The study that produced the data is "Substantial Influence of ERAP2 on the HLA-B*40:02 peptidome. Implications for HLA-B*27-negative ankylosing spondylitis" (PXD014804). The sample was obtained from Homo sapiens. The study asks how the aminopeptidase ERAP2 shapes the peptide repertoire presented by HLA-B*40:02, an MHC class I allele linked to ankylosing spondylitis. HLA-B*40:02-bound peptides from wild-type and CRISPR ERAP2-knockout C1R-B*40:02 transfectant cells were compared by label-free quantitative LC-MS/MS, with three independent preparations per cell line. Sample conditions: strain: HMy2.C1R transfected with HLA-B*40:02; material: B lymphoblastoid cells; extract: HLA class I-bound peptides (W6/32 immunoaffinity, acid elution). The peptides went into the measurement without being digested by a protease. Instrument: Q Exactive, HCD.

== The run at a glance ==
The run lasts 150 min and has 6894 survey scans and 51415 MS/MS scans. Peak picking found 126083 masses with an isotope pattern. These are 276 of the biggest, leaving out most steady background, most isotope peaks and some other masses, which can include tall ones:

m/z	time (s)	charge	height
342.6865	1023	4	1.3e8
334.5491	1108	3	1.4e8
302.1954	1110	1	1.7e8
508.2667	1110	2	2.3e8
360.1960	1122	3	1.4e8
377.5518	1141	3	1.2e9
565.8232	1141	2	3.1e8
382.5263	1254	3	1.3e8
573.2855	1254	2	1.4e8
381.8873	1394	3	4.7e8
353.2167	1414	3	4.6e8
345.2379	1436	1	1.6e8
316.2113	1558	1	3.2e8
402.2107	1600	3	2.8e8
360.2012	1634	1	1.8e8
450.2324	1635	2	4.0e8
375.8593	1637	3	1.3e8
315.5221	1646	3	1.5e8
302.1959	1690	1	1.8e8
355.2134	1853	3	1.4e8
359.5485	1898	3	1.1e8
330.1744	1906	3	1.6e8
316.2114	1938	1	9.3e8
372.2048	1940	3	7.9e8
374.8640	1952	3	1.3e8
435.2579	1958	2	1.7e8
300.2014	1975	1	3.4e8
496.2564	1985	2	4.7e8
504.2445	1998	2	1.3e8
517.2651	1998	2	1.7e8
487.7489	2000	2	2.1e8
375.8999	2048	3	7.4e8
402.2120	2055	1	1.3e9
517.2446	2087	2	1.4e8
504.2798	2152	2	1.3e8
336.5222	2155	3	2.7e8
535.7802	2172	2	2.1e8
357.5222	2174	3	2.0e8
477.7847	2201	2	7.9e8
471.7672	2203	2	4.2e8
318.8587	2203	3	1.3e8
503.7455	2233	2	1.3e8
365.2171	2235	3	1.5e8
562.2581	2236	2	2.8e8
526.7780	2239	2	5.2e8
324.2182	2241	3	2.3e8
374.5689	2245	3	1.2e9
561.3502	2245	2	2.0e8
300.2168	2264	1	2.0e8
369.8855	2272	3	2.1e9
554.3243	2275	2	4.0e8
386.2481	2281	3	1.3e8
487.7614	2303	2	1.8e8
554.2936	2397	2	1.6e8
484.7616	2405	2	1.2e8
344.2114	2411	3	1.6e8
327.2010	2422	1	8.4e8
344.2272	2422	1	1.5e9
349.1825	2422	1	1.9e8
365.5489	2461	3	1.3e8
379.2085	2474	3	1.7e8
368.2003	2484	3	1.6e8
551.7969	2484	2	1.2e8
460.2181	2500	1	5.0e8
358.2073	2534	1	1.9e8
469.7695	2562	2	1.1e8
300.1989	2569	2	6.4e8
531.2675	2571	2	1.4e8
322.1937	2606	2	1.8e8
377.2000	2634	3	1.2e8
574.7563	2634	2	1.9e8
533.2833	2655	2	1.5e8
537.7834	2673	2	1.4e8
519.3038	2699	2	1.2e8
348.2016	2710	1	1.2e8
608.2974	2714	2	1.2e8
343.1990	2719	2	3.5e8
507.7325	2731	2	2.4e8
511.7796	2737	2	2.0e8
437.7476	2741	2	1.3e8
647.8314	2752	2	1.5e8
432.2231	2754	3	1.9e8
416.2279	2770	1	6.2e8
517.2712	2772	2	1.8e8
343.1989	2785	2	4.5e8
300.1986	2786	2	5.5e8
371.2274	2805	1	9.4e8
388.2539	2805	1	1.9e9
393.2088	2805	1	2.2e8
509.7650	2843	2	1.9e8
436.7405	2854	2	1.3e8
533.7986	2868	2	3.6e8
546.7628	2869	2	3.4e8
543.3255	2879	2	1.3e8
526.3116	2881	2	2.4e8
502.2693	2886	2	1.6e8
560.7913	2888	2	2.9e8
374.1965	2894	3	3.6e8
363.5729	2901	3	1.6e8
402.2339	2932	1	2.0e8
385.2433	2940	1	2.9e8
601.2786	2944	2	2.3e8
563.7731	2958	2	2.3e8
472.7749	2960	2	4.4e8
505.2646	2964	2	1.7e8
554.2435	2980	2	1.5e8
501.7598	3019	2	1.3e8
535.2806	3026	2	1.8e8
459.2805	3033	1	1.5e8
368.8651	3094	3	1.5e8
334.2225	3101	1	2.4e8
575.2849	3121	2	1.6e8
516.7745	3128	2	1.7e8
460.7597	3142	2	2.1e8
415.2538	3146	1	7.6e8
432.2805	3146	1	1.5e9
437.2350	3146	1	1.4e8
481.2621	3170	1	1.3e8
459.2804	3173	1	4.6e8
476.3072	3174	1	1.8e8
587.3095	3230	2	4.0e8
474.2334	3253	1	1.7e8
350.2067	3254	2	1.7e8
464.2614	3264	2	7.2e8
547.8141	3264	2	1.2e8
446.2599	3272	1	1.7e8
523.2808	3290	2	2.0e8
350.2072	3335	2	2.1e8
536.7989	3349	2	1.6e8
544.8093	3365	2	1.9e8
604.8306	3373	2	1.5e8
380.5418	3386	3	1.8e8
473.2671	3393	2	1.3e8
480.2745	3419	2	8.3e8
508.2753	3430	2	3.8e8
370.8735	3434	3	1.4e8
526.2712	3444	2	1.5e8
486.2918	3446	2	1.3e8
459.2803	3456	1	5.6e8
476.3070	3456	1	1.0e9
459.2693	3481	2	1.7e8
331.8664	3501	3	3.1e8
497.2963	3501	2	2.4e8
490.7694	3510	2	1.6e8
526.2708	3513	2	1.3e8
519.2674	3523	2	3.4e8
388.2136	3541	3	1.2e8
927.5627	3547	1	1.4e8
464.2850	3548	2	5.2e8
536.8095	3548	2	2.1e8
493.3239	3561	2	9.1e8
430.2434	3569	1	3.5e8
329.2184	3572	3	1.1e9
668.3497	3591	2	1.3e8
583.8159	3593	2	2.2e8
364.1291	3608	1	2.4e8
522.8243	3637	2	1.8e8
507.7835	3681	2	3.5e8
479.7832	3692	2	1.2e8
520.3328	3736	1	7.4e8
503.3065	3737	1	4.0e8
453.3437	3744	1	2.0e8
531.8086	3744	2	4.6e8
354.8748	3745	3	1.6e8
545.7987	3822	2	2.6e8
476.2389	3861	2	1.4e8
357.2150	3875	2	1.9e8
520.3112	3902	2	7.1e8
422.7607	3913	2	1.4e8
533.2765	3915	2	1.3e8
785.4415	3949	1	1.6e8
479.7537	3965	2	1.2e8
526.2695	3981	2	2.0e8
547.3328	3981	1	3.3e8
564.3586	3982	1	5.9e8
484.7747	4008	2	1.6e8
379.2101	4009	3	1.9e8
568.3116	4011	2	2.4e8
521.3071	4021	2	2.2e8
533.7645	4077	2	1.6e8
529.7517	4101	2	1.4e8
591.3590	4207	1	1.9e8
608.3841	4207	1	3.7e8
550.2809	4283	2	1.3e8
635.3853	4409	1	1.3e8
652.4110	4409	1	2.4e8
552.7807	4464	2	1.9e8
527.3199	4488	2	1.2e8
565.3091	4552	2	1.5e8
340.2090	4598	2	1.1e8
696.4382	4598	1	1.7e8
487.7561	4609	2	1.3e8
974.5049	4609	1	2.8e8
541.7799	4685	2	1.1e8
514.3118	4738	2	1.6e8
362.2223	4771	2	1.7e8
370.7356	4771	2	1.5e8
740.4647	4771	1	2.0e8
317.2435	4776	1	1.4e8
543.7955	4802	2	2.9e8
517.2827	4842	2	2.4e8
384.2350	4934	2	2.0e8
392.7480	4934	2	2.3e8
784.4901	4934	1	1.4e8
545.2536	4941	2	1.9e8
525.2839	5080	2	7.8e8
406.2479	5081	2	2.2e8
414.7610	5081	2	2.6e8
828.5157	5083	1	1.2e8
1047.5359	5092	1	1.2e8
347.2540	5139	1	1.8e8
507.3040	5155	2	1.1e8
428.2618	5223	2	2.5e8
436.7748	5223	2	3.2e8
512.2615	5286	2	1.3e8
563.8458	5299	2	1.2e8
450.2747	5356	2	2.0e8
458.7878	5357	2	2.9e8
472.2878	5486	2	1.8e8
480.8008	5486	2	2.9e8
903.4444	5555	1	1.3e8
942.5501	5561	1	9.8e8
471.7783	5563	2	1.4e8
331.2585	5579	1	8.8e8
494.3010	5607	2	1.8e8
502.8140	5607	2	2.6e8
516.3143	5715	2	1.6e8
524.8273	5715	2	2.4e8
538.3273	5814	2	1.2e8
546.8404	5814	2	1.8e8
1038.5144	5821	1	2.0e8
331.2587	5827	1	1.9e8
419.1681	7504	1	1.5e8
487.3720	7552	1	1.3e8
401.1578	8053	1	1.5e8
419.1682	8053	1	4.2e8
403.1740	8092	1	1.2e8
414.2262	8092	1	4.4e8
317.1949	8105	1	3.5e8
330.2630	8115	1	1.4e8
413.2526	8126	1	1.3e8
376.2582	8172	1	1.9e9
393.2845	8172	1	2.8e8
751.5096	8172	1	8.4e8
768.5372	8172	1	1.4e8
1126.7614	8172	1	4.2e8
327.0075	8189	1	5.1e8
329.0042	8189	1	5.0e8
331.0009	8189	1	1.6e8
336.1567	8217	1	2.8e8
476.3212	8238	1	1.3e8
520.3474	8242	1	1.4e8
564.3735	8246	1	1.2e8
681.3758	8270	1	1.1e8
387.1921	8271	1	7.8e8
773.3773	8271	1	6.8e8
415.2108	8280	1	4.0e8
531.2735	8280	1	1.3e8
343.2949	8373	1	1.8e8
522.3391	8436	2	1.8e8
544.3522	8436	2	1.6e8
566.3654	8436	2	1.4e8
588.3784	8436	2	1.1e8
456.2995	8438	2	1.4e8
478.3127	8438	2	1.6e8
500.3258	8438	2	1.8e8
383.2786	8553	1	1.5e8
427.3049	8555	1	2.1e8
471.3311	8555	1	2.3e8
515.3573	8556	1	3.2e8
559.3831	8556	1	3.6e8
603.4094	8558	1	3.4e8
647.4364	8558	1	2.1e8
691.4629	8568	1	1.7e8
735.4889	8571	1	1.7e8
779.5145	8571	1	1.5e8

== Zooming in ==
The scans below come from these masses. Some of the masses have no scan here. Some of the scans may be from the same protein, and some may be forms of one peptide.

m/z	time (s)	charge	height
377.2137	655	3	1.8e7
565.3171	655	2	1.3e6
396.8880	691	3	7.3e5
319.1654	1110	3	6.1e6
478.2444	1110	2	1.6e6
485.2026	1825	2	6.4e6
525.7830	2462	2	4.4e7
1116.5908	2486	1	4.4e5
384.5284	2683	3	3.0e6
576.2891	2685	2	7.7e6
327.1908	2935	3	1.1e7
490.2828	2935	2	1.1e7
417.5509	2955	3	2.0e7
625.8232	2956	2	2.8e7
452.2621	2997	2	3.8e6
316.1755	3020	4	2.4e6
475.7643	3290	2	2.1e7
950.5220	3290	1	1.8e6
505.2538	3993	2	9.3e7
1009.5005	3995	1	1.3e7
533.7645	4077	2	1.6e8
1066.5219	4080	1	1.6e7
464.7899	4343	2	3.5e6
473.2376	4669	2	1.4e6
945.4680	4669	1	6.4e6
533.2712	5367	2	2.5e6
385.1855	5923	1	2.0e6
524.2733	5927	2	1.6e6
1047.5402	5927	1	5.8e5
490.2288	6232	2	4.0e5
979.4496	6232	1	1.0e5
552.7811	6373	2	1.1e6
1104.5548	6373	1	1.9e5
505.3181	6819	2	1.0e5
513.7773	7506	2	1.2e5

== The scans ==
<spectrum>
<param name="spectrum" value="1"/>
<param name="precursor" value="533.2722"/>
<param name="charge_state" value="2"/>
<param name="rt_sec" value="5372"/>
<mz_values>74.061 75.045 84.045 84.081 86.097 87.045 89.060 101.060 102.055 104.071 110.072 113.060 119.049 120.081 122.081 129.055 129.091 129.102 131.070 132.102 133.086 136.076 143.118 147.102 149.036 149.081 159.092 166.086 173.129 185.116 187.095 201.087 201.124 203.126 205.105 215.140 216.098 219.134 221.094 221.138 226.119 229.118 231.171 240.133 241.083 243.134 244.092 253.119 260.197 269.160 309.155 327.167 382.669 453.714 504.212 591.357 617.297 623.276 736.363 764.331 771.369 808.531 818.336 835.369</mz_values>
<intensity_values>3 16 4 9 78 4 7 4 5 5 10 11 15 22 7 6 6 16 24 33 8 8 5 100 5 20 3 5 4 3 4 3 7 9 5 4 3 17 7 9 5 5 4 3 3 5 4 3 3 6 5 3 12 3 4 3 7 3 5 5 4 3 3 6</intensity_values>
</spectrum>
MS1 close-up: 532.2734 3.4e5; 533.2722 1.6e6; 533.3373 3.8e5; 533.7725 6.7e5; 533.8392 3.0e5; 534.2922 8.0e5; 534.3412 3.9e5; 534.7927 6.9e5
Interpreted peaks: 132.102: y1; 231.171: y2; 244.092: b2; 504.212: b4; 617.297: b5; 835.369: b7; 771.369: b7-CH4SO; 818.336: b7-NH3; 216.098: a2; 84.045: imm E-H2O; 86.097: imm L/I; 102.055: imm E
Sequence: NELM(+15.99)LMSVL 60%; MEKDIMSVL 5%; anything else 35%
More than one peptide fits the precursor and some of the fragments.

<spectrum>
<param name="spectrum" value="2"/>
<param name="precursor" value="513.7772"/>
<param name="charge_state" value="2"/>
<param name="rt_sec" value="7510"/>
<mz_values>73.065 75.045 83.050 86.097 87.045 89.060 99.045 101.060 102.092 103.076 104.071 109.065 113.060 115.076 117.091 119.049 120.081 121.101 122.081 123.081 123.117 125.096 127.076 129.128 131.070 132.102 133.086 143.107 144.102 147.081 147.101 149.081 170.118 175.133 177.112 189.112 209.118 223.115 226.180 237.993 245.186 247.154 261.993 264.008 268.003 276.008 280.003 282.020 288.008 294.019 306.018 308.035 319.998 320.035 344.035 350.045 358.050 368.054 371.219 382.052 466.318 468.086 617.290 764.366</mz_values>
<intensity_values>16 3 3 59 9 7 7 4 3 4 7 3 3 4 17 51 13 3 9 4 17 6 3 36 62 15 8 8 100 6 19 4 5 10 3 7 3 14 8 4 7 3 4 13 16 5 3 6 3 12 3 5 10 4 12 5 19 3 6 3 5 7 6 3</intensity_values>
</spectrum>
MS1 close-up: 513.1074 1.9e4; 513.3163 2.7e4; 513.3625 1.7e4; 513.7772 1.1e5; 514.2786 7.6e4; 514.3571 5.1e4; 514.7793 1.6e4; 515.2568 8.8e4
Interpreted peaks: 132.102: y1; 245.186: y2; 617.290: b6-H2O; 764.366: b7-H2O; 86.097: imm L/I; 120.081: imm F
Sequence: TEGSLFFLL 75%; anything else 25%

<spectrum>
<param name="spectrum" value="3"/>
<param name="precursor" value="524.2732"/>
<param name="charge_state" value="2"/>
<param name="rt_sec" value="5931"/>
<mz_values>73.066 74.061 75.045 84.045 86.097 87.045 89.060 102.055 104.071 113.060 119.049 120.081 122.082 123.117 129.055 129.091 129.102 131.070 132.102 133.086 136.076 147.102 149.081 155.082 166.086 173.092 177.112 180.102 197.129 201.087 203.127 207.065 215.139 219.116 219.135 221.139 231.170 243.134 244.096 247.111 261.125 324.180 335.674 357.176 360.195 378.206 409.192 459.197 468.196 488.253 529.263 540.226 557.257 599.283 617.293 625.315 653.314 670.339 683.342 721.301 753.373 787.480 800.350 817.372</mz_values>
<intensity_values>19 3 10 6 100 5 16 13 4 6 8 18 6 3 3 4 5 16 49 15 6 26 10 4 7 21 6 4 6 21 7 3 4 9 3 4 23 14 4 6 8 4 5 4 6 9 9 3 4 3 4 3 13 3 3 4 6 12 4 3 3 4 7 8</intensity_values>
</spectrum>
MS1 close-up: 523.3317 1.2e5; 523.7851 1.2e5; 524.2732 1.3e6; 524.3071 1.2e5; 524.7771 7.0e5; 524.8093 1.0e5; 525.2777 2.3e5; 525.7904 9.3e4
Interpreted peaks: 132.102: y1; 231.170: y2; 378.206: y3; 201.087: b2; 557.257: b5; 670.339: b6; 817.372: b7; 360.195: y3-H2O; 540.226: b5-NH3; 653.314: b6-NH3; 753.373: b7-CH4SO; 800.350: b7-NH3; 173.092: a2; 529.263: a5; 219.116: internal-M(+15.99)V-CO; 247.111: internal-M(+15.99)V; 261.125: internal-LM(+15.99); 357.176: internal-ENL; 488.253: internal-NLLM(+15.99); 84.045: imm E-H2O; 86.097: imm L/I; 102.055: imm E
Sequence: AEENLLM(+15.99)VL 99%

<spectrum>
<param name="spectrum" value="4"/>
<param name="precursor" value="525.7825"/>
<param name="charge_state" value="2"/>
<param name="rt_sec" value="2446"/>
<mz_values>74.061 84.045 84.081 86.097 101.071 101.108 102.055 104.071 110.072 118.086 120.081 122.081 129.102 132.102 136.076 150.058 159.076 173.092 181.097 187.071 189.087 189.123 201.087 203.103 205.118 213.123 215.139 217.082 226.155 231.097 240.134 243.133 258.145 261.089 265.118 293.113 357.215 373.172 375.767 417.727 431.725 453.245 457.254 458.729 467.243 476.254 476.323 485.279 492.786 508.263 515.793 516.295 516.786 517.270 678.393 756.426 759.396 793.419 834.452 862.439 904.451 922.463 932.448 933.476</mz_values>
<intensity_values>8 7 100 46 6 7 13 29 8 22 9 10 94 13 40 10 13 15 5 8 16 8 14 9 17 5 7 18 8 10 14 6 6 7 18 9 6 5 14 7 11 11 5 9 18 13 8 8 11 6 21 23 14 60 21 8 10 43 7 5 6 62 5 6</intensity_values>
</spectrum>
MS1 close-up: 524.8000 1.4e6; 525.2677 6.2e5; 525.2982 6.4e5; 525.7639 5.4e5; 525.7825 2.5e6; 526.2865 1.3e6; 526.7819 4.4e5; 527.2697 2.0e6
Interpreted peaks: 118.086: y1; 189.123: y2; 678.393: y6; 793.419: y7; 922.463: y8; 258.145: b2; 373.172: b3; 862.439: b7; 431.725: b7++; 933.476: b8; 467.243: b8++; 904.451: y8-H2O; 240.134: b2-H2O; 458.729: b8-NH3++; 101.108: a1; 834.452: a7; 517.270: prec-NH3++; 84.045: imm E-H2O; 84.081: imm K-NH3; 86.097: imm L/I; 102.055: imm E; 136.076: imm Y
Sequence: KEDGRLYAV 99%

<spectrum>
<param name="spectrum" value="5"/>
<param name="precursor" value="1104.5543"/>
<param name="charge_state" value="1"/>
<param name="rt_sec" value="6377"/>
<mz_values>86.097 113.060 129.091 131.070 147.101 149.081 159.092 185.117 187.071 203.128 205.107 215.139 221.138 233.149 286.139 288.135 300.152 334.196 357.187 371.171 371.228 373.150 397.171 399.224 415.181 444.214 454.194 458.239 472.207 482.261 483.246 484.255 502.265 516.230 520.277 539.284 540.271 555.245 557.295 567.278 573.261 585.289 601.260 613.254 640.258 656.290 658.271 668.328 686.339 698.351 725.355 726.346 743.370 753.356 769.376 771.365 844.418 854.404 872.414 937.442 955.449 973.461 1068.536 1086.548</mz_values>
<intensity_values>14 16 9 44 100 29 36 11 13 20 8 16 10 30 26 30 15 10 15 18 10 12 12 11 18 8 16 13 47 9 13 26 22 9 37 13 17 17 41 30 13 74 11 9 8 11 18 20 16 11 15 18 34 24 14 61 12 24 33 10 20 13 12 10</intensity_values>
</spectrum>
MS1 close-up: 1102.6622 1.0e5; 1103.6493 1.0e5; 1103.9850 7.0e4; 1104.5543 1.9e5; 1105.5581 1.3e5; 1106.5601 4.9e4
Interpreted peaks: 233.149: y2; 334.196: y3; 520.277: y4; 187.071: b2; 300.152: b3; 415.181: b4; 472.207: b5; 585.289: b6; 771.365: b7; 872.414: b8; 973.461: b9; 215.139: y2-H2O; 502.265: y4-H2O; 454.194: b5-H2O; 567.278: b6-H2O; 753.356: b7-H2O; 854.404: b8-H2O; 955.449: b9-H2O; 557.295: a6; 743.370: a7; 844.418: a8; 1086.548: prec-H2O; 286.139: internal-LDG; 399.224: internal-LDGL; 458.239: internal-GLWT; 86.097: imm L/I; 159.092: imm W
Sequence: GELDGLWTTI 99%

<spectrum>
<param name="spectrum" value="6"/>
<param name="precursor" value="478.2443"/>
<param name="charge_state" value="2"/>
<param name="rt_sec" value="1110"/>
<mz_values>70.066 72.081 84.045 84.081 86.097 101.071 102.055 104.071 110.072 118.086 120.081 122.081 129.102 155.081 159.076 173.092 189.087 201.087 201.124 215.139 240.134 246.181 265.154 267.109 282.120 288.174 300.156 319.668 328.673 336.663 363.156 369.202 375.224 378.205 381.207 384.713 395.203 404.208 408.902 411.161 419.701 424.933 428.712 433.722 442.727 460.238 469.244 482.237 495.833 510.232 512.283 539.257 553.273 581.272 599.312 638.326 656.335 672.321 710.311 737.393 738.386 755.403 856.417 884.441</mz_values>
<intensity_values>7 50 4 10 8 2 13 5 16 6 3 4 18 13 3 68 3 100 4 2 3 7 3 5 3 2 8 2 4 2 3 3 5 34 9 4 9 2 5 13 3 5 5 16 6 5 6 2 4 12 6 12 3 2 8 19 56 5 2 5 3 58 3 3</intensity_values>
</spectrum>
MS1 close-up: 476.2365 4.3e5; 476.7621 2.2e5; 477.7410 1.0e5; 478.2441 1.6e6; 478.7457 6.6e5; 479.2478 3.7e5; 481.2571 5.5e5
Interpreted peaks: 118.086: y1; 246.181: y2; 375.224: y3; 512.283: y4; 599.312: y5; 656.335: y6; 328.673: y6++; 755.403: y7; 378.205: y7++; 884.441: y8; 442.727: y8++; 201.087: b2; 300.156: b3; 581.272: b6; 710.311: b7; 638.326: y6-H2O; 319.668: y6-H2O++; 737.393: y7-H2O; 369.202: y7-H2O++; 433.722: y8-H2O++; 173.092: a2; 553.273: a6; 469.244: prec-H2O++; 267.109: internal-HE; 282.120: internal-GSH; 395.203: internal-HEK; 411.161: internal-GSHE; 482.237: internal-SHEK; 72.081: imm V; 84.045: imm E-H2O; 84.081: imm K-NH3; 102.055: imm E; 110.072: imm H
Sequence: AEVGSHEKV 99%

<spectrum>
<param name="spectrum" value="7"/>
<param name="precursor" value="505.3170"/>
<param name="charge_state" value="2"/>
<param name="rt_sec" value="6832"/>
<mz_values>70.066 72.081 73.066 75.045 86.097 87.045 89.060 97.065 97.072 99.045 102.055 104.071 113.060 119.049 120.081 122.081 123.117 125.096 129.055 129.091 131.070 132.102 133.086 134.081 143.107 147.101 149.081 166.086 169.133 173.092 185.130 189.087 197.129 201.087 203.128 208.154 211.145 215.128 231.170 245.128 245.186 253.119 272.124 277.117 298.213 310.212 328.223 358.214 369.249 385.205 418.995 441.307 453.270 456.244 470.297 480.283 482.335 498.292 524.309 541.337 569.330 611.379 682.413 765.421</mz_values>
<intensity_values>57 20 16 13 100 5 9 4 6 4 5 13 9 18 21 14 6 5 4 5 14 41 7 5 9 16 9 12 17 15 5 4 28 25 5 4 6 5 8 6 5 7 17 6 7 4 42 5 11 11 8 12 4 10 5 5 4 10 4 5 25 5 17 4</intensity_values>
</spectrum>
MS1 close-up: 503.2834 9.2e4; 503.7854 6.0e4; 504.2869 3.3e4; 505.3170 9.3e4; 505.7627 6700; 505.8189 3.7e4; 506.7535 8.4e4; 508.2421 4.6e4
Interpreted peaks: 132.102: y1; 231.170: y2; 328.223: y3; 441.307: y4; 201.087: b2; 272.124: b3; 385.205: b4; 498.292: b5; 569.330: b6; 682.413: b7; 310.212: y3-H2O; 480.283: b5-H2O; 173.092: a2; 470.297: a5; 541.337: a6; 169.133: internal-PV-CO; 185.130: internal-AL; 197.129: internal-PV; 211.145: internal-LP; 298.213: internal-ALL; 369.249: internal-ALLA; 70.066: imm P; 72.081: imm V; 86.097: imm L/I; 102.055: imm E
Sequence: AEALLALPVL 99%

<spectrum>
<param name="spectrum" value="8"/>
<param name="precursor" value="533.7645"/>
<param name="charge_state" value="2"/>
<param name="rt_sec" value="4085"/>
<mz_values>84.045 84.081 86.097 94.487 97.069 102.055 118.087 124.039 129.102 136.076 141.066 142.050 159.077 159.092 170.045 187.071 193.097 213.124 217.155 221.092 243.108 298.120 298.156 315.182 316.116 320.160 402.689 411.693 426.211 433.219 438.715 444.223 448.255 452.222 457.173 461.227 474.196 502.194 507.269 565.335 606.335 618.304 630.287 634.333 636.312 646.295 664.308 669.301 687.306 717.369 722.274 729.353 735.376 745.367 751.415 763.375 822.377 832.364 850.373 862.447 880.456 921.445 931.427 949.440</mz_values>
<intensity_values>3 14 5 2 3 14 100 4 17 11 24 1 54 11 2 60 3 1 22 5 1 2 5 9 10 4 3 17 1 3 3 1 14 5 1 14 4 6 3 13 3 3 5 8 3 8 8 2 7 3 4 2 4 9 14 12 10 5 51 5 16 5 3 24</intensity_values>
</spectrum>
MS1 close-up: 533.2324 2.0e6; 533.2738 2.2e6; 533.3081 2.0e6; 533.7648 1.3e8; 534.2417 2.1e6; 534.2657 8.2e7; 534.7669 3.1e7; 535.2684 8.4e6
Interpreted peaks: 118.087: y1; 217.155: y2; 565.335: y5; 751.415: y6; 880.456: y7; 187.071: b2; 316.116: b3; 502.194: b4; 630.287: b5; 687.306: b6; 850.373: b7; 949.440: b8; 862.447: y7-H2O; 669.301: b6-H2O; 832.364: b7-H2O; 931.427: b8-H2O; 159.077: a2; 474.196: a4; 822.377: a7; 921.445: a8; 193.097: internal-GY-CO; 221.092: internal-GY; 315.182: internal-WK; 320.160: internal-GYV; 426.211: internal-EWK-H2O; 444.223: internal-EWK; 448.255: internal-KGYV; 84.045: imm E-H2O; 84.081: imm K-NH3; 102.055: imm E; 136.076: imm Y; 159.092: imm W
Sequence: GEEWKGYVV 99%

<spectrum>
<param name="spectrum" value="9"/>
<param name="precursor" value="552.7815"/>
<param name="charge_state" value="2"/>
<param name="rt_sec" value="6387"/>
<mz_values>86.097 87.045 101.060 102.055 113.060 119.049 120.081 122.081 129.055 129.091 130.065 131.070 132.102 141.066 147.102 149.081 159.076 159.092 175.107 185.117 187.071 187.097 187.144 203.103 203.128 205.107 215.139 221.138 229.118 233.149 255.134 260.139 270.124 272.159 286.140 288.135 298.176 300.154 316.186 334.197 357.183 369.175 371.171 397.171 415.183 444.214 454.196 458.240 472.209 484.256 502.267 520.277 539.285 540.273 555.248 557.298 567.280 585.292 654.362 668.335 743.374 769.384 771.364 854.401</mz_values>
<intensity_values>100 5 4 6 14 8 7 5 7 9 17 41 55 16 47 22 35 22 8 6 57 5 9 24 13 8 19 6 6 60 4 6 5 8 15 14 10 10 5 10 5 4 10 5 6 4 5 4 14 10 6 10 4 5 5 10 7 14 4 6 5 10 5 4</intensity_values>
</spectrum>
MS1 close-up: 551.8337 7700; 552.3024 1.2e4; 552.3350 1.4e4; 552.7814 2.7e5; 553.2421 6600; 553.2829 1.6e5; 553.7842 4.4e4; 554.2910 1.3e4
Same neutral mass as scan 5, in a different charge state and at about the same time. Recurring here: that scan's b3, b4, b5, b6, b7, y2, y3 and y4.
Interpreted peaks: 132.102: y1; 233.149: y2; 334.197: y3; 520.277: y4; 187.071: b2; 300.154: b3; 415.183: b4; 472.209: b5; 585.292: b6; 771.364: b7; 215.139: y2-H2O; 316.186: y3-H2O; 502.267: y4-H2O; 397.171: b4-H2O; 454.196: b5-H2O; 567.280: b6-H2O; 854.401: b8-H2O; 159.076: a2; 272.159: a3; 743.374: a7; 175.107: internal-TT-CO; 203.103: internal-TT; 229.118: internal-LD; 260.139: internal-WT-CO; 270.124: internal-WT-H2O; 286.140: internal-LDG; 288.135: internal-WT; 458.240: internal-GLWT; 86.097: imm L/I; 102.055: imm E; 159.092: imm W
Sequence: GELDGLWTTI 99%

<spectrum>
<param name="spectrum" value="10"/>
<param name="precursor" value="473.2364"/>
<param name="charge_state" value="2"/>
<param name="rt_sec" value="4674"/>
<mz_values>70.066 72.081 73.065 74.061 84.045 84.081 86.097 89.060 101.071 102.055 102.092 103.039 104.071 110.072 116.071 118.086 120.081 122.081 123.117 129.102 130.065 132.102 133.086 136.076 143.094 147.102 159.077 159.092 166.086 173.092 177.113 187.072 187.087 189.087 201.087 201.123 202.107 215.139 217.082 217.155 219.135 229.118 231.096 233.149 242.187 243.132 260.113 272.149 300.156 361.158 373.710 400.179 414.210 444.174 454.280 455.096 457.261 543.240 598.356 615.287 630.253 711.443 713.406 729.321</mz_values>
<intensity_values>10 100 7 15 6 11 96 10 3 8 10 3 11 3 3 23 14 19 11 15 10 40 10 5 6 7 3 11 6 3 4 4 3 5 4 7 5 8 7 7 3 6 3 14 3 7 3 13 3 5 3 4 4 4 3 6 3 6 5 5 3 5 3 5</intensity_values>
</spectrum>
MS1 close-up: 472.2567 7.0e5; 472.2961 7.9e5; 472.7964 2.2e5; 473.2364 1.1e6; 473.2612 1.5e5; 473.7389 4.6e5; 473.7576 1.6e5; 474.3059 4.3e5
Interpreted peaks: 118.086: y1; 217.155: y2; 229.118: b2; 300.156: b3; 543.240: b6; 729.321: b7; 201.123: a2; 414.210: internal-GAWV; 72.081: imm V; 84.045: imm E-H2O; 102.055: imm E; 159.092: imm W
Sequence: VEADGAWVV 98%

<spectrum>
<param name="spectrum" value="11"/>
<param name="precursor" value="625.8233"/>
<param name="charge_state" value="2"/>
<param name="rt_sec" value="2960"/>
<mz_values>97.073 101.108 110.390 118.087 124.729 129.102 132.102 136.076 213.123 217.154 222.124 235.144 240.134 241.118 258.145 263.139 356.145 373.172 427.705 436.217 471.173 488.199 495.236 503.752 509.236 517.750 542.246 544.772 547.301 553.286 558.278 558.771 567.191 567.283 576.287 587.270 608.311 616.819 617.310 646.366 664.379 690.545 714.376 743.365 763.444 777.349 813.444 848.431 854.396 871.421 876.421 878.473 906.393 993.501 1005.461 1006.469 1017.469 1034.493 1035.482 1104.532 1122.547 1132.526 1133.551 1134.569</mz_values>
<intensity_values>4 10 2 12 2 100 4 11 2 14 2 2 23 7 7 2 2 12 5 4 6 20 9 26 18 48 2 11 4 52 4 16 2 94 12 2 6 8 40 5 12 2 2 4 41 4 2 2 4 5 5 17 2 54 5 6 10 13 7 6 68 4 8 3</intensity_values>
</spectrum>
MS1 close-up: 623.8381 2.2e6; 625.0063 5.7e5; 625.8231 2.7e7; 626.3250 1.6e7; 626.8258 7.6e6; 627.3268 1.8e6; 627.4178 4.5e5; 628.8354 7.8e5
Interpreted peaks: 118.087: y1; 217.154: y2; 664.379: y5; 763.444: y6; 878.473: y7; 993.501: y8; 1122.547: y9; 258.145: b2; 373.172: b3; 488.199: b4; 587.270: b5; 743.365: b6; 871.421: b7; 436.217: b7++; 1034.493: b8; 517.750: b8++; 1133.551: b9; 567.283: b9++; 1104.532: y9-H2O; 240.134: b2-H2O; 241.118: b2-NH3; 356.145: b3-NH3; 471.173: b4-NH3; 854.396: b7-NH3; 427.705: b7-NH3++; 1017.469: b8-NH3; 509.236: b8-NH3++; 558.278: b9-H2O++; 558.771: b9-NH3++; 101.108: a1; 616.819: prec-H2O++; 617.310: prec-NH3++; 235.144: internal-YV-CO; 263.139: internal-YV; 547.301: internal-VRQY; 136.076: imm Y
Sequence: KEDDVRQYVV 99%

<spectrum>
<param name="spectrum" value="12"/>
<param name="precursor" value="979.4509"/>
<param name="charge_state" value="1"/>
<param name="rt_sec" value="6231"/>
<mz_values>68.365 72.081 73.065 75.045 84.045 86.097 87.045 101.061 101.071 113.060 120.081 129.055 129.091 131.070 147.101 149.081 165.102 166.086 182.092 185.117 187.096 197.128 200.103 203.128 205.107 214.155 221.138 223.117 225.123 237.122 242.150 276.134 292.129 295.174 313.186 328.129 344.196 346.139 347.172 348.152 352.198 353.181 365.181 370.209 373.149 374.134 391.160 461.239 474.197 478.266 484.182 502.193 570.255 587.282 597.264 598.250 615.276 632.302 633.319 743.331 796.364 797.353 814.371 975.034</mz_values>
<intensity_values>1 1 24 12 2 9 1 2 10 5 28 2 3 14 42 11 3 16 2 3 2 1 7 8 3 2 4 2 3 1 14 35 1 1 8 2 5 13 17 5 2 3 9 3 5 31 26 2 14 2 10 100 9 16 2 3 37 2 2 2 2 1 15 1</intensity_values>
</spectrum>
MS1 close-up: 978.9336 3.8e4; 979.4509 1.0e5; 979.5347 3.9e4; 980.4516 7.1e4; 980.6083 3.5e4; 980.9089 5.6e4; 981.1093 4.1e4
Interpreted peaks: 166.086: y1; 237.122: y2; 365.181: y3; 478.266: y4; 374.134: b3; 502.193: b4; 615.276: b5; 743.331: b6; 814.371: b7; 347.172: y3-H2O; 461.239: y4-NH3; 484.182: b4-H2O; 597.264: b5-H2O; 598.250: b5-NH3; 796.364: b7-H2O; 84.045: a1; 346.139: a3; 474.197: a4; 587.282: a5; 200.103: internal-QA; 214.155: internal-QI-CO; 242.150: internal-QI; 276.134: internal-FQ; 313.186: internal-IQA; 370.209: internal-QIQ; 391.160: internal-DFQ; 86.097: imm L/I; 101.071: imm Q; 120.081: imm F
Sequence: (-17.03)-QDFQIQAF 99%

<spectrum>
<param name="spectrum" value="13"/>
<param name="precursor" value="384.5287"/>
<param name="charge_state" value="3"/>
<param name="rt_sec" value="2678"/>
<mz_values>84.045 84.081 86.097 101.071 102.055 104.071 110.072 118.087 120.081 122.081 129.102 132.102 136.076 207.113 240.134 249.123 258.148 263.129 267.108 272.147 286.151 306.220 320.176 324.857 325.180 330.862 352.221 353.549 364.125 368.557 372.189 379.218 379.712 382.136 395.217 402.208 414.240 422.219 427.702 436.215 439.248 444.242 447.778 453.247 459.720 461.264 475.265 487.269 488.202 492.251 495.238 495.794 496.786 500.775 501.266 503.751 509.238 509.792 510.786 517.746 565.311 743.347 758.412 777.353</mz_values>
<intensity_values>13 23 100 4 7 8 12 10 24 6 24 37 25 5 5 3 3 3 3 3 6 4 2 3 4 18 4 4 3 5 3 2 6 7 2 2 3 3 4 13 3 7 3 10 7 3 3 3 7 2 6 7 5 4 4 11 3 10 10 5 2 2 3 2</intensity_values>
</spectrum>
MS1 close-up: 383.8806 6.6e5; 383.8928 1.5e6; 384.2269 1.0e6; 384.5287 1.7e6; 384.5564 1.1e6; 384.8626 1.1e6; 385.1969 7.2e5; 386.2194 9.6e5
Against scan 11, this peptide measures about 99.07 Da lighter. Recurring here: that scan's b2, b4, b7++, b8++ and y1. Moved by the same mass: scan 11's y5 to 565.311 (y4 here).
Interpreted peaks: 118.087: y1; 565.311: y4; 258.148: b2; 488.202: b4; 372.189: b6++; 436.215: b7++; 517.746: b8++; 240.134: b2-H2O; 427.702: b7-NH3++; 509.238: b8-NH3++; 84.045: imm E-H2O; 84.081: imm K-NH3; 101.071: imm Q; 102.055: imm E; 136.076: imm Y
Sequence: KEDDVRQYV 99%

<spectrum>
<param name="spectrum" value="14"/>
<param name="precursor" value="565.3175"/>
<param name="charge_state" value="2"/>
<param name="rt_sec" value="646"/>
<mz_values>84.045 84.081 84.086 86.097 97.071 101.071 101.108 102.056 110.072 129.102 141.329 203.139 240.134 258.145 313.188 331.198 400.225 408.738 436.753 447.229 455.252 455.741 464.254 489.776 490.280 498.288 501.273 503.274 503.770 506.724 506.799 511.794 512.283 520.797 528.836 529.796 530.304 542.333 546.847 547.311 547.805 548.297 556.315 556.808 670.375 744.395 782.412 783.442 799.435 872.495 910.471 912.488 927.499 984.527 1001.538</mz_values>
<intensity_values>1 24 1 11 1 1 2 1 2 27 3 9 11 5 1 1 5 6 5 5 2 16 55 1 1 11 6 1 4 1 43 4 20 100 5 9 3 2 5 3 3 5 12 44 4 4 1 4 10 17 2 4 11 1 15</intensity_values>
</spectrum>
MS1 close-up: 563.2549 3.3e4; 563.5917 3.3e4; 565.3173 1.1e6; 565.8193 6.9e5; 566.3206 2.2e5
Interpreted peaks: 203.139: y2; 331.198: y3; 744.395: y6; 872.495: y7; 436.753: y7++; 1001.538: y8; 501.273: y8++; 258.145: b2; 799.435: b6; 400.225: b6++; 927.499: b7; 464.254: b7++; 520.797: b8++; 313.188: y3-H2O; 240.134: b2-H2O; 782.412: b6-NH3; 910.471: b7-NH3; 455.252: b7-H2O++; 455.741: b7-NH3++; 511.794: b8-H2O++; 512.283: b8-NH3++; 101.108: a1; 556.315: prec-H2O++; 556.808: prec-NH3++; 84.045: imm E-H2O; 84.081: imm K-NH3; 86.097: imm L/I; 101.071: imm Q; 102.056: imm E
Sequence: KEKRQEQIA 99%

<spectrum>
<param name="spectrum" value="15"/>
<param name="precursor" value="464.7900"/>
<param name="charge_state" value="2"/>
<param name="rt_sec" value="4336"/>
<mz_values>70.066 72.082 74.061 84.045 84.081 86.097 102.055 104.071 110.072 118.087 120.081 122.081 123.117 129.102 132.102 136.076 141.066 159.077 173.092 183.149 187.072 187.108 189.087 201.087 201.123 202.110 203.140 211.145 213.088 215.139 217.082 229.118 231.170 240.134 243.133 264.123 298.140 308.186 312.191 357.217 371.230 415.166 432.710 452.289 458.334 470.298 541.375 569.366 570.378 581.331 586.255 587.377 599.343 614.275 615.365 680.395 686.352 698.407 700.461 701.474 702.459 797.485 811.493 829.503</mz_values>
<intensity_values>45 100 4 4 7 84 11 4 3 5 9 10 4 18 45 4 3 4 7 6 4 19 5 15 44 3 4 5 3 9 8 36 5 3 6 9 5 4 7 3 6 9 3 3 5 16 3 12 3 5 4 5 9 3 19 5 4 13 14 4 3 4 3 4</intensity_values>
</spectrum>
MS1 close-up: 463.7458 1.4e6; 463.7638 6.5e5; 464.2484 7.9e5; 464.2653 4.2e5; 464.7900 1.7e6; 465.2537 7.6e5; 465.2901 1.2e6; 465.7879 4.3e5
Interpreted peaks: 132.102: y1; 231.170: y2; 458.334: y4; 587.377: y5; 700.461: y6; 829.503: y7; 229.118: b2; 599.343: b5; 698.407: b6; 569.366: y5-H2O; 811.493: y7-H2O; 581.331: b5-H2O; 680.395: b6-H2O; 201.123: a2; 215.139: internal-EL-CO; 243.133: internal-EL; 371.230: internal-LEK; 470.298: internal-LEKV; 72.082: imm V; 84.045: imm E-H2O; 84.081: imm K-NH3; 86.097: imm L/I; 102.055: imm E
Sequence: VELEKVVL 90%; VEIEKVVL 10%
Mass alone cannot separate the I and L versions.

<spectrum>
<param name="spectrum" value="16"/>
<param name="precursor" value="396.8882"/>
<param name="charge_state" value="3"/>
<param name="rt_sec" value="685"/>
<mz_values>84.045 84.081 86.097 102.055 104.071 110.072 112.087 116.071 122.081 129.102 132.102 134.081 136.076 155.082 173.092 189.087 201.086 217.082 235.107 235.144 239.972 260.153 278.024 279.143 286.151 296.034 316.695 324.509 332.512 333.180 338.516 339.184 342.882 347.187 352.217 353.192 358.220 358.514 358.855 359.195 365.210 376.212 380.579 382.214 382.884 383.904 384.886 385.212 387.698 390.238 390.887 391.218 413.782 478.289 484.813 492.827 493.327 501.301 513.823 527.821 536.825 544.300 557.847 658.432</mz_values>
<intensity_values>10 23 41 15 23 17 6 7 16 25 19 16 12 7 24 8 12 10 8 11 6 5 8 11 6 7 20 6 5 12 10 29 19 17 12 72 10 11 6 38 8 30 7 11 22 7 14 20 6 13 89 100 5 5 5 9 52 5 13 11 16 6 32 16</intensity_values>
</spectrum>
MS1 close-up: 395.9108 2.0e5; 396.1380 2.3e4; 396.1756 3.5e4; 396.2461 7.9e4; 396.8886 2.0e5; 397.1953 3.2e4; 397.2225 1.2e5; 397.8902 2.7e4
Interpreted peaks: 132.102: y1; 316.695: y5++; 286.151: b2; 279.143: b4++; 365.210: y6-H2O++; 390.887: prec-H2O+++; 391.218: prec-NH3+++; 84.045: imm E-H2O; 86.097: imm L/I; 102.055: imm E; 112.087: imm R-NH3
Sequence: RERDTSRRL 75%; anything else 25%

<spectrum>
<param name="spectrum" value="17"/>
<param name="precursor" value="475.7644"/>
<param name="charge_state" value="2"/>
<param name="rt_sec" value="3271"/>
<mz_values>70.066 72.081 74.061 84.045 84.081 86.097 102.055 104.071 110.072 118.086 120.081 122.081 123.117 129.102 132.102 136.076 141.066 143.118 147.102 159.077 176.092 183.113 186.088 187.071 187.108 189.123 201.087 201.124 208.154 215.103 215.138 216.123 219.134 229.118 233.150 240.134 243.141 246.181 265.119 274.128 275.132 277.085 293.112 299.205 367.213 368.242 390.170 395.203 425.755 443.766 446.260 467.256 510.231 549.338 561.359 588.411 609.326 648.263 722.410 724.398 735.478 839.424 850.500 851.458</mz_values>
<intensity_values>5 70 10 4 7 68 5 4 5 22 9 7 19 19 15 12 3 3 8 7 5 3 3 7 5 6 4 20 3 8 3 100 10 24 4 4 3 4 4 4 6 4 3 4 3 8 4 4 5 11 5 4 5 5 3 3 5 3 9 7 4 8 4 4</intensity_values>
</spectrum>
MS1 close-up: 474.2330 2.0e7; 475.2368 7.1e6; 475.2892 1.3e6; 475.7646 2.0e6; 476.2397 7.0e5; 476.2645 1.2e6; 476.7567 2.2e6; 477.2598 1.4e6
Interpreted peaks: 118.086: y1; 246.181: y2; 446.260: y4; 609.326: y5; 722.410: y6; 851.458: y7; 229.118: b2; 201.124: a2; 467.256: prec-NH3++; 72.081: imm V; 84.045: imm E-H2O; 84.081: imm K-NH3; 86.097: imm L/I; 102.055: imm E; 136.076: imm Y
Sequence: VELYAEKV 99%

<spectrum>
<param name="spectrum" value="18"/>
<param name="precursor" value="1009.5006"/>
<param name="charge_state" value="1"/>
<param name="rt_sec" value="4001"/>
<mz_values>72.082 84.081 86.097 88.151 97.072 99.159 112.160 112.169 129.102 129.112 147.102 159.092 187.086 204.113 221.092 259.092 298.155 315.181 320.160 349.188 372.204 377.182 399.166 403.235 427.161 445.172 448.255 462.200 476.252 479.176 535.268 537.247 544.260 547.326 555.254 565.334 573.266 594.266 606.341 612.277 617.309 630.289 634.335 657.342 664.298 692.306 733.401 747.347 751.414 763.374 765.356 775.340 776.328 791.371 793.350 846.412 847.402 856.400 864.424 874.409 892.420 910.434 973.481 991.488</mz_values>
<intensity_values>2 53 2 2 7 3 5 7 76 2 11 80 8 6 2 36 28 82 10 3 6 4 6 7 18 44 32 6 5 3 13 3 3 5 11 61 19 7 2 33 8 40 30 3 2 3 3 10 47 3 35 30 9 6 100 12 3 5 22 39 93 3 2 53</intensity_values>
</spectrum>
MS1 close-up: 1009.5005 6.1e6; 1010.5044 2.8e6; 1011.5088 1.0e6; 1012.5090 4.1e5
Relative to scan 8, the neutral mass is about 57.02 Da lighter. Shared peaks include scan 8's y5 and y6. Shifted by that mass: scan 8's b3 to 259.092 (b2 here), b4 to 445.172 (b3 here), b5 to 573.266 (b4 here), b6 to 630.289 (b5 here), b7 to 793.350 (b6 here).
Interpreted peaks: 565.334: y5; 751.414: y6; 259.092: b2; 445.172: b3; 573.266: b4; 630.289: b5; 793.350: b6; 892.420: b7; 555.254: b4-H2O; 612.277: b5-H2O; 775.340: b6-H2O; 776.328: b6-NH3; 874.409: b7-H2O; 765.356: a6; 864.424: a7; 991.488: prec-H2O; 221.092: internal-GY; 315.181: internal-WK; 320.160: internal-GYV; 349.188: internal-KGY; 372.204: internal-WKG; 448.255: internal-KGYV; 535.268: internal-WKGY; 72.082: imm V; 84.081: imm K-NH3; 159.092: imm W
Sequence: EEWKGYVV 99%

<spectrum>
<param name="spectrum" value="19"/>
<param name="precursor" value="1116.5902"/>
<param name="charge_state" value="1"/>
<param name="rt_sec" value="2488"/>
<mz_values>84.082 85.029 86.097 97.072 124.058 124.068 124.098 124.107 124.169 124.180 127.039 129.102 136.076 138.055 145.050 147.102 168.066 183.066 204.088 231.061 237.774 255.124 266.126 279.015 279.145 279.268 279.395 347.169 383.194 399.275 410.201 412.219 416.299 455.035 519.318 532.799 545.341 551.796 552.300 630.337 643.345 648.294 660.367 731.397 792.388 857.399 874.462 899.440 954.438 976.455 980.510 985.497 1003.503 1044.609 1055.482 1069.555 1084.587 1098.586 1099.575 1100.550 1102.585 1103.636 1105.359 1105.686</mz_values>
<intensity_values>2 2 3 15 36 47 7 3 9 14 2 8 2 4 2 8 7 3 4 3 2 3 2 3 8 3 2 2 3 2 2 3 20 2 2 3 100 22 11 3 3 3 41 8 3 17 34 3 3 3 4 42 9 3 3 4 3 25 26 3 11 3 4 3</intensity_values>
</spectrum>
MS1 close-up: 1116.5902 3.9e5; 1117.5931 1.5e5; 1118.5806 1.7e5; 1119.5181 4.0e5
Interpreted peaks: 416.299: y3; 545.341: y4; 660.367: y5; 874.462: y7; 1003.503: y8; 857.399: b7; 985.497: b8; 643.345: y5-NH3; 1098.586: prec-H2O; 231.061: internal-DD; 84.082: imm K-NH3; 86.097: imm L/I
Sequence: IEVDDERKL 99%

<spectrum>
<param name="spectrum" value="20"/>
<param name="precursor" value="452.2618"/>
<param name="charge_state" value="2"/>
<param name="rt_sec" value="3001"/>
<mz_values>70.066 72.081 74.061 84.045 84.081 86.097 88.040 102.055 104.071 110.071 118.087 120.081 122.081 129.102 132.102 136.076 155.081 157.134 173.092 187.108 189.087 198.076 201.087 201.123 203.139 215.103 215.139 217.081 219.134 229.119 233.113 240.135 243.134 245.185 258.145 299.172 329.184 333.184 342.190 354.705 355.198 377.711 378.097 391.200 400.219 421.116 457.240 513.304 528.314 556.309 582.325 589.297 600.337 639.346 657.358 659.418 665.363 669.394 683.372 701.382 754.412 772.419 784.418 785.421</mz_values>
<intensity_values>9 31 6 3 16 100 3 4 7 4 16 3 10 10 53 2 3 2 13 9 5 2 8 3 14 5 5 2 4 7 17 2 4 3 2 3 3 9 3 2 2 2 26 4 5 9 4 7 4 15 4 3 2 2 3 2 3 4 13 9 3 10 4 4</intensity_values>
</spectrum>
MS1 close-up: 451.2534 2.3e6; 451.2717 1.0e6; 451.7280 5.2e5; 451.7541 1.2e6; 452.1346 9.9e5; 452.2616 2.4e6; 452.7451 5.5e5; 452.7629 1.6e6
Interpreted peaks: 132.102: y1; 203.139: y2; 258.145: b2; 329.184: b3; 400.219: b4; 513.304: b5; 600.337: b6; 701.382: b7; 772.419: b8; 240.135: b2-H2O; 582.325: b6-H2O; 683.372: b7-H2O; 342.190: b7-H2O++; 754.412: b8-H2O; 377.711: b8-H2O++; 155.081: internal-TA-H2O; 173.092: internal-TA; 189.087: internal-ST; 201.087: internal-EA; 201.123: internal-LS; 74.061: imm T; 84.045: imm E-H2O; 84.081: imm K-NH3; 86.097: imm L/I; 102.055: imm E
Sequence: KEAALSTAL 99%

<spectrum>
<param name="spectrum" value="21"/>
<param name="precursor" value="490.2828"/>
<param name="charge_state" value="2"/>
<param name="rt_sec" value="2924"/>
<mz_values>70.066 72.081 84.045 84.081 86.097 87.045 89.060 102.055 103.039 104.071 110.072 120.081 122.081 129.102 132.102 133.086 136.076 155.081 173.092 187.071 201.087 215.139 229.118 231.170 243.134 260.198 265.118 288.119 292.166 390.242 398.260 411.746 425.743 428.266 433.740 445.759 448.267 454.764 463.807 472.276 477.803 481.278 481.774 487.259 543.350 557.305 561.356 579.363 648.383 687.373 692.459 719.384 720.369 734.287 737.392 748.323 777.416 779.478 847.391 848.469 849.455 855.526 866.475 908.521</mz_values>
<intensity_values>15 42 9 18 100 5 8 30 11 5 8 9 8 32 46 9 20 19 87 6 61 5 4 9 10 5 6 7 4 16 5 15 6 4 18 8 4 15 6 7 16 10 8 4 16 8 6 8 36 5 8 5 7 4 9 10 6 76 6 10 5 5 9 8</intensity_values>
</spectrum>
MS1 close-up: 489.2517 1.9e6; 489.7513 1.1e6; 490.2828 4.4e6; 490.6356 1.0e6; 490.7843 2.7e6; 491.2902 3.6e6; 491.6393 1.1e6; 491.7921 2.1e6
Interpreted peaks: 132.102: y1; 260.198: y2; 579.363: y4; 779.478: y6; 390.242: y6++; 908.521: y7; 454.764: y7++; 201.087: b2; 288.119: b3; 557.305: b5; 720.369: b6; 848.469: b7; 445.759: y7-H2O++; 173.092: a2; 481.278: prec-H2O++; 481.774: prec-NH3++; 292.166: internal-YK; 448.267: internal-RYK; 84.045: imm E-H2O; 84.081: imm K-NH3; 86.097: imm L/I; 102.055: imm E; 136.076: imm Y
Sequence: AESLRYKL 99%

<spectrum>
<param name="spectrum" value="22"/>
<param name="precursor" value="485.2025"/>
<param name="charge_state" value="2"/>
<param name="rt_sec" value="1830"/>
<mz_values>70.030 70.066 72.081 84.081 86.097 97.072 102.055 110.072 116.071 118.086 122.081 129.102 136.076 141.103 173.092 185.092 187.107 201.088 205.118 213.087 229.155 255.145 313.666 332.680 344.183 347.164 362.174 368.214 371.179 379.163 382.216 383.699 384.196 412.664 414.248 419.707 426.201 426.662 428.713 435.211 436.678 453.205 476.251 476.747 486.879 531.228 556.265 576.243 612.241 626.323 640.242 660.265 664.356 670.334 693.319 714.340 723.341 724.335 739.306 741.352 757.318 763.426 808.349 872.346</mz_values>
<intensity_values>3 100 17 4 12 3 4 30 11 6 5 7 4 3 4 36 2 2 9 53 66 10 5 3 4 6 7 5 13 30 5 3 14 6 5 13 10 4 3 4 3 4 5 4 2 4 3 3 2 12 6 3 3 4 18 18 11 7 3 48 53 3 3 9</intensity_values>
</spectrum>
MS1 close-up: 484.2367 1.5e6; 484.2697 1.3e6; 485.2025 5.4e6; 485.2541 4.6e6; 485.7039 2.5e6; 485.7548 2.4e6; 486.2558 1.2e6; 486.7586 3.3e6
Interpreted peaks: 118.086: y1; 255.145: y2; 531.228: y4; 660.265: y5; 757.318: y6; 379.163: y6++; 872.346: y7; 436.678: y7++; 213.087: b2; 426.662: b7++; 693.319: y6-CH4SO; 739.306: y6-H2O; 347.164: y6-CH4SO++; 808.349: y7-CH4SO; 185.092: a2; 453.205: prec-CH4SO++; 640.242: internal-PEM(+15.99)EH; 70.066: imm P; 72.081: imm V; 102.055: imm E; 110.072: imm H
Sequence: PDPEM(+15.99)EHV 99%
Further peaks fit a co-eluting peptide: REKPDDPL [z=2] - 229.155: y2; 344.183: y3; 414.248: b3; 556.265: y5; 626.323: b5; 741.352: b6

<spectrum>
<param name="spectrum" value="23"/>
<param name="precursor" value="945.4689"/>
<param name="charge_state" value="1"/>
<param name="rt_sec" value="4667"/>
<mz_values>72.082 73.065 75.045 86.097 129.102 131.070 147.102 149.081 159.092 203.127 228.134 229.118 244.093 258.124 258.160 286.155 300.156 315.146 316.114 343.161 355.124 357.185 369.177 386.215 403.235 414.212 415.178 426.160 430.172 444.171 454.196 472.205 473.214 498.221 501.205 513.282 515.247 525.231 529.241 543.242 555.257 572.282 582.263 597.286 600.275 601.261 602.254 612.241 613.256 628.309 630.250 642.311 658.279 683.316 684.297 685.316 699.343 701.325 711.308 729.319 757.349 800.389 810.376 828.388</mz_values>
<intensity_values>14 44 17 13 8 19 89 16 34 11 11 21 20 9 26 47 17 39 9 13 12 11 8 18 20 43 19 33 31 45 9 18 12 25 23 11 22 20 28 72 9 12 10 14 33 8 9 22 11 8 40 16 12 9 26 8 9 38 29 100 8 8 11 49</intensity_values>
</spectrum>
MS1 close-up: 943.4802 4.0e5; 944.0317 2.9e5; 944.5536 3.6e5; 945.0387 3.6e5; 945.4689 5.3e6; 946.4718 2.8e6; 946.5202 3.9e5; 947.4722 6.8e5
Same neutral mass as scan 10, at another charge and at about the same time. Shared peaks include scan 10's b2, b3, b6 and b7.
Interpreted peaks: 403.235: y3; 229.118: b2; 300.156: b3; 415.178: b4; 472.205: b5; 543.242: b6; 729.319: b7; 828.388: b8; 628.309: y6-H2O; 699.343: y7-H2O; 454.196: b5-H2O; 525.231: b6-H2O; 711.308: b7-H2O; 810.376: b8-H2O; 515.247: a6; 701.325: a7; 800.389: a8; 244.093: internal-ADG; 315.146: internal-GAW; 316.114: internal-EAD; 414.212: internal-GAWV; 430.172: internal-DGAW; 72.082: imm V; 159.092: imm W
Sequence: VEADGAWVV 99%

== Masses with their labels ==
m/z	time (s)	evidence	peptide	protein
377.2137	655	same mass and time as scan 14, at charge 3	KEKRQEQIA	RPS6
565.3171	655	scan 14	KEKRQEQIA	RPS6
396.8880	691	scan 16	RERDTSRRL (uncertain)	LMNA, if the peptide is right
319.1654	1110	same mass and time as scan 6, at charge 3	AEVGSHEKV	PKMYT1
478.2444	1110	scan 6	AEVGSHEKV	PKMYT1
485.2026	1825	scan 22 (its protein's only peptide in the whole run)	PDPEM(+15.99)EHV	MBD3 (rests on one peptide)
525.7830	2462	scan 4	KEDGRLYAV	PKMYT1
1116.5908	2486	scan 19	IEVDDERKL	RPS6
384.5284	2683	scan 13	KEDDVRQYV	RPS6
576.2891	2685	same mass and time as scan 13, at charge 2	KEDDVRQYV	RPS6
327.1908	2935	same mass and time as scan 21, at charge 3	AESLRYKL	RPS3
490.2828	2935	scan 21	AESLRYKL	RPS3
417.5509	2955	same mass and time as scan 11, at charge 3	KEDDVRQYVV	RPS6
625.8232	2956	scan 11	KEDDVRQYVV	RPS6
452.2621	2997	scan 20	KEAALSTAL	LMNA
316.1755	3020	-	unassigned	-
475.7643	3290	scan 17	VELYAEKV	RPS3
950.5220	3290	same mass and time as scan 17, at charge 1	VELYAEKV	RPS3
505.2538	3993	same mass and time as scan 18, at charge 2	EEWKGYVV	RPS6
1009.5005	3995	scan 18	EEWKGYVV	RPS6
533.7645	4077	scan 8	GEEWKGYVV	RPS6
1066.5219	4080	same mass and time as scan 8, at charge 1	GEEWKGYVV	RPS6
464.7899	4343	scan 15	VELEKVVL	COG4 (or a close relative)
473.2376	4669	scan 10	VEADGAWVV	STK38L
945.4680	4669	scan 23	VEADGAWVV	STK38L
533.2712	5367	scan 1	NELM(+15.99)LMSVL (uncertain)	COPZ2, if the peptide is right
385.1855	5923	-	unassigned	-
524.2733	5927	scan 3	AEENLLM(+15.99)VL	COG4
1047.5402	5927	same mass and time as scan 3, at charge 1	AEENLLM(+15.99)VL	COG4
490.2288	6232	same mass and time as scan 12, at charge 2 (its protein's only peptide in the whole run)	(-17.03)-QDFQIQAF	ATP6AP1 (rests on one peptide)
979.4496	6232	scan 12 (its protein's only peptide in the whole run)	(-17.03)-QDFQIQAF	ATP6AP1 (rests on one peptide)
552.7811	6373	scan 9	GELDGLWTTI	IGHG2 (or a close relative)
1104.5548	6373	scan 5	GELDGLWTTI	IGHG2 (or a close relative)
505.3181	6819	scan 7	AEALLALPVL	PKMYT1
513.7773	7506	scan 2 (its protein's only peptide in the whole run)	TEGSLFFLL (uncertain)	ARMC10, if the peptide is right (rests on one peptide)

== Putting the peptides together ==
- Scans 3 and 15: 2 peptides of Conserved oligomeric Golgi complex subunit 4 (COG4, Q9H9E3). These scans cover residues 247-255 and 685-692 of its 785 residues. 1 of the peptides could also come from a close relative.
- Scans 4, 6 and 7: 3 peptides of Membrane-associated tyrosine- and threonine-specific cdc2-inhibitory kinase (PKMYT1, Q99640). These scans cover residues 130-138, 156-164 and 350-359 of its 499 residues.
- Scans 8, 11, 13, 14, 18 and 19: 6 peptides of Small ribosomal subunit protein eS6 (RPS6, P62753). These scans cover residues 16-24, 42-50, 149-158 and 221-229 of its 249 residues.
- Scans 17 and 21: 2 peptides of Small ribosomal subunit protein uS3 (RPS3, P23396). These scans cover residues 84-91 and 102-109 of its 243 residues.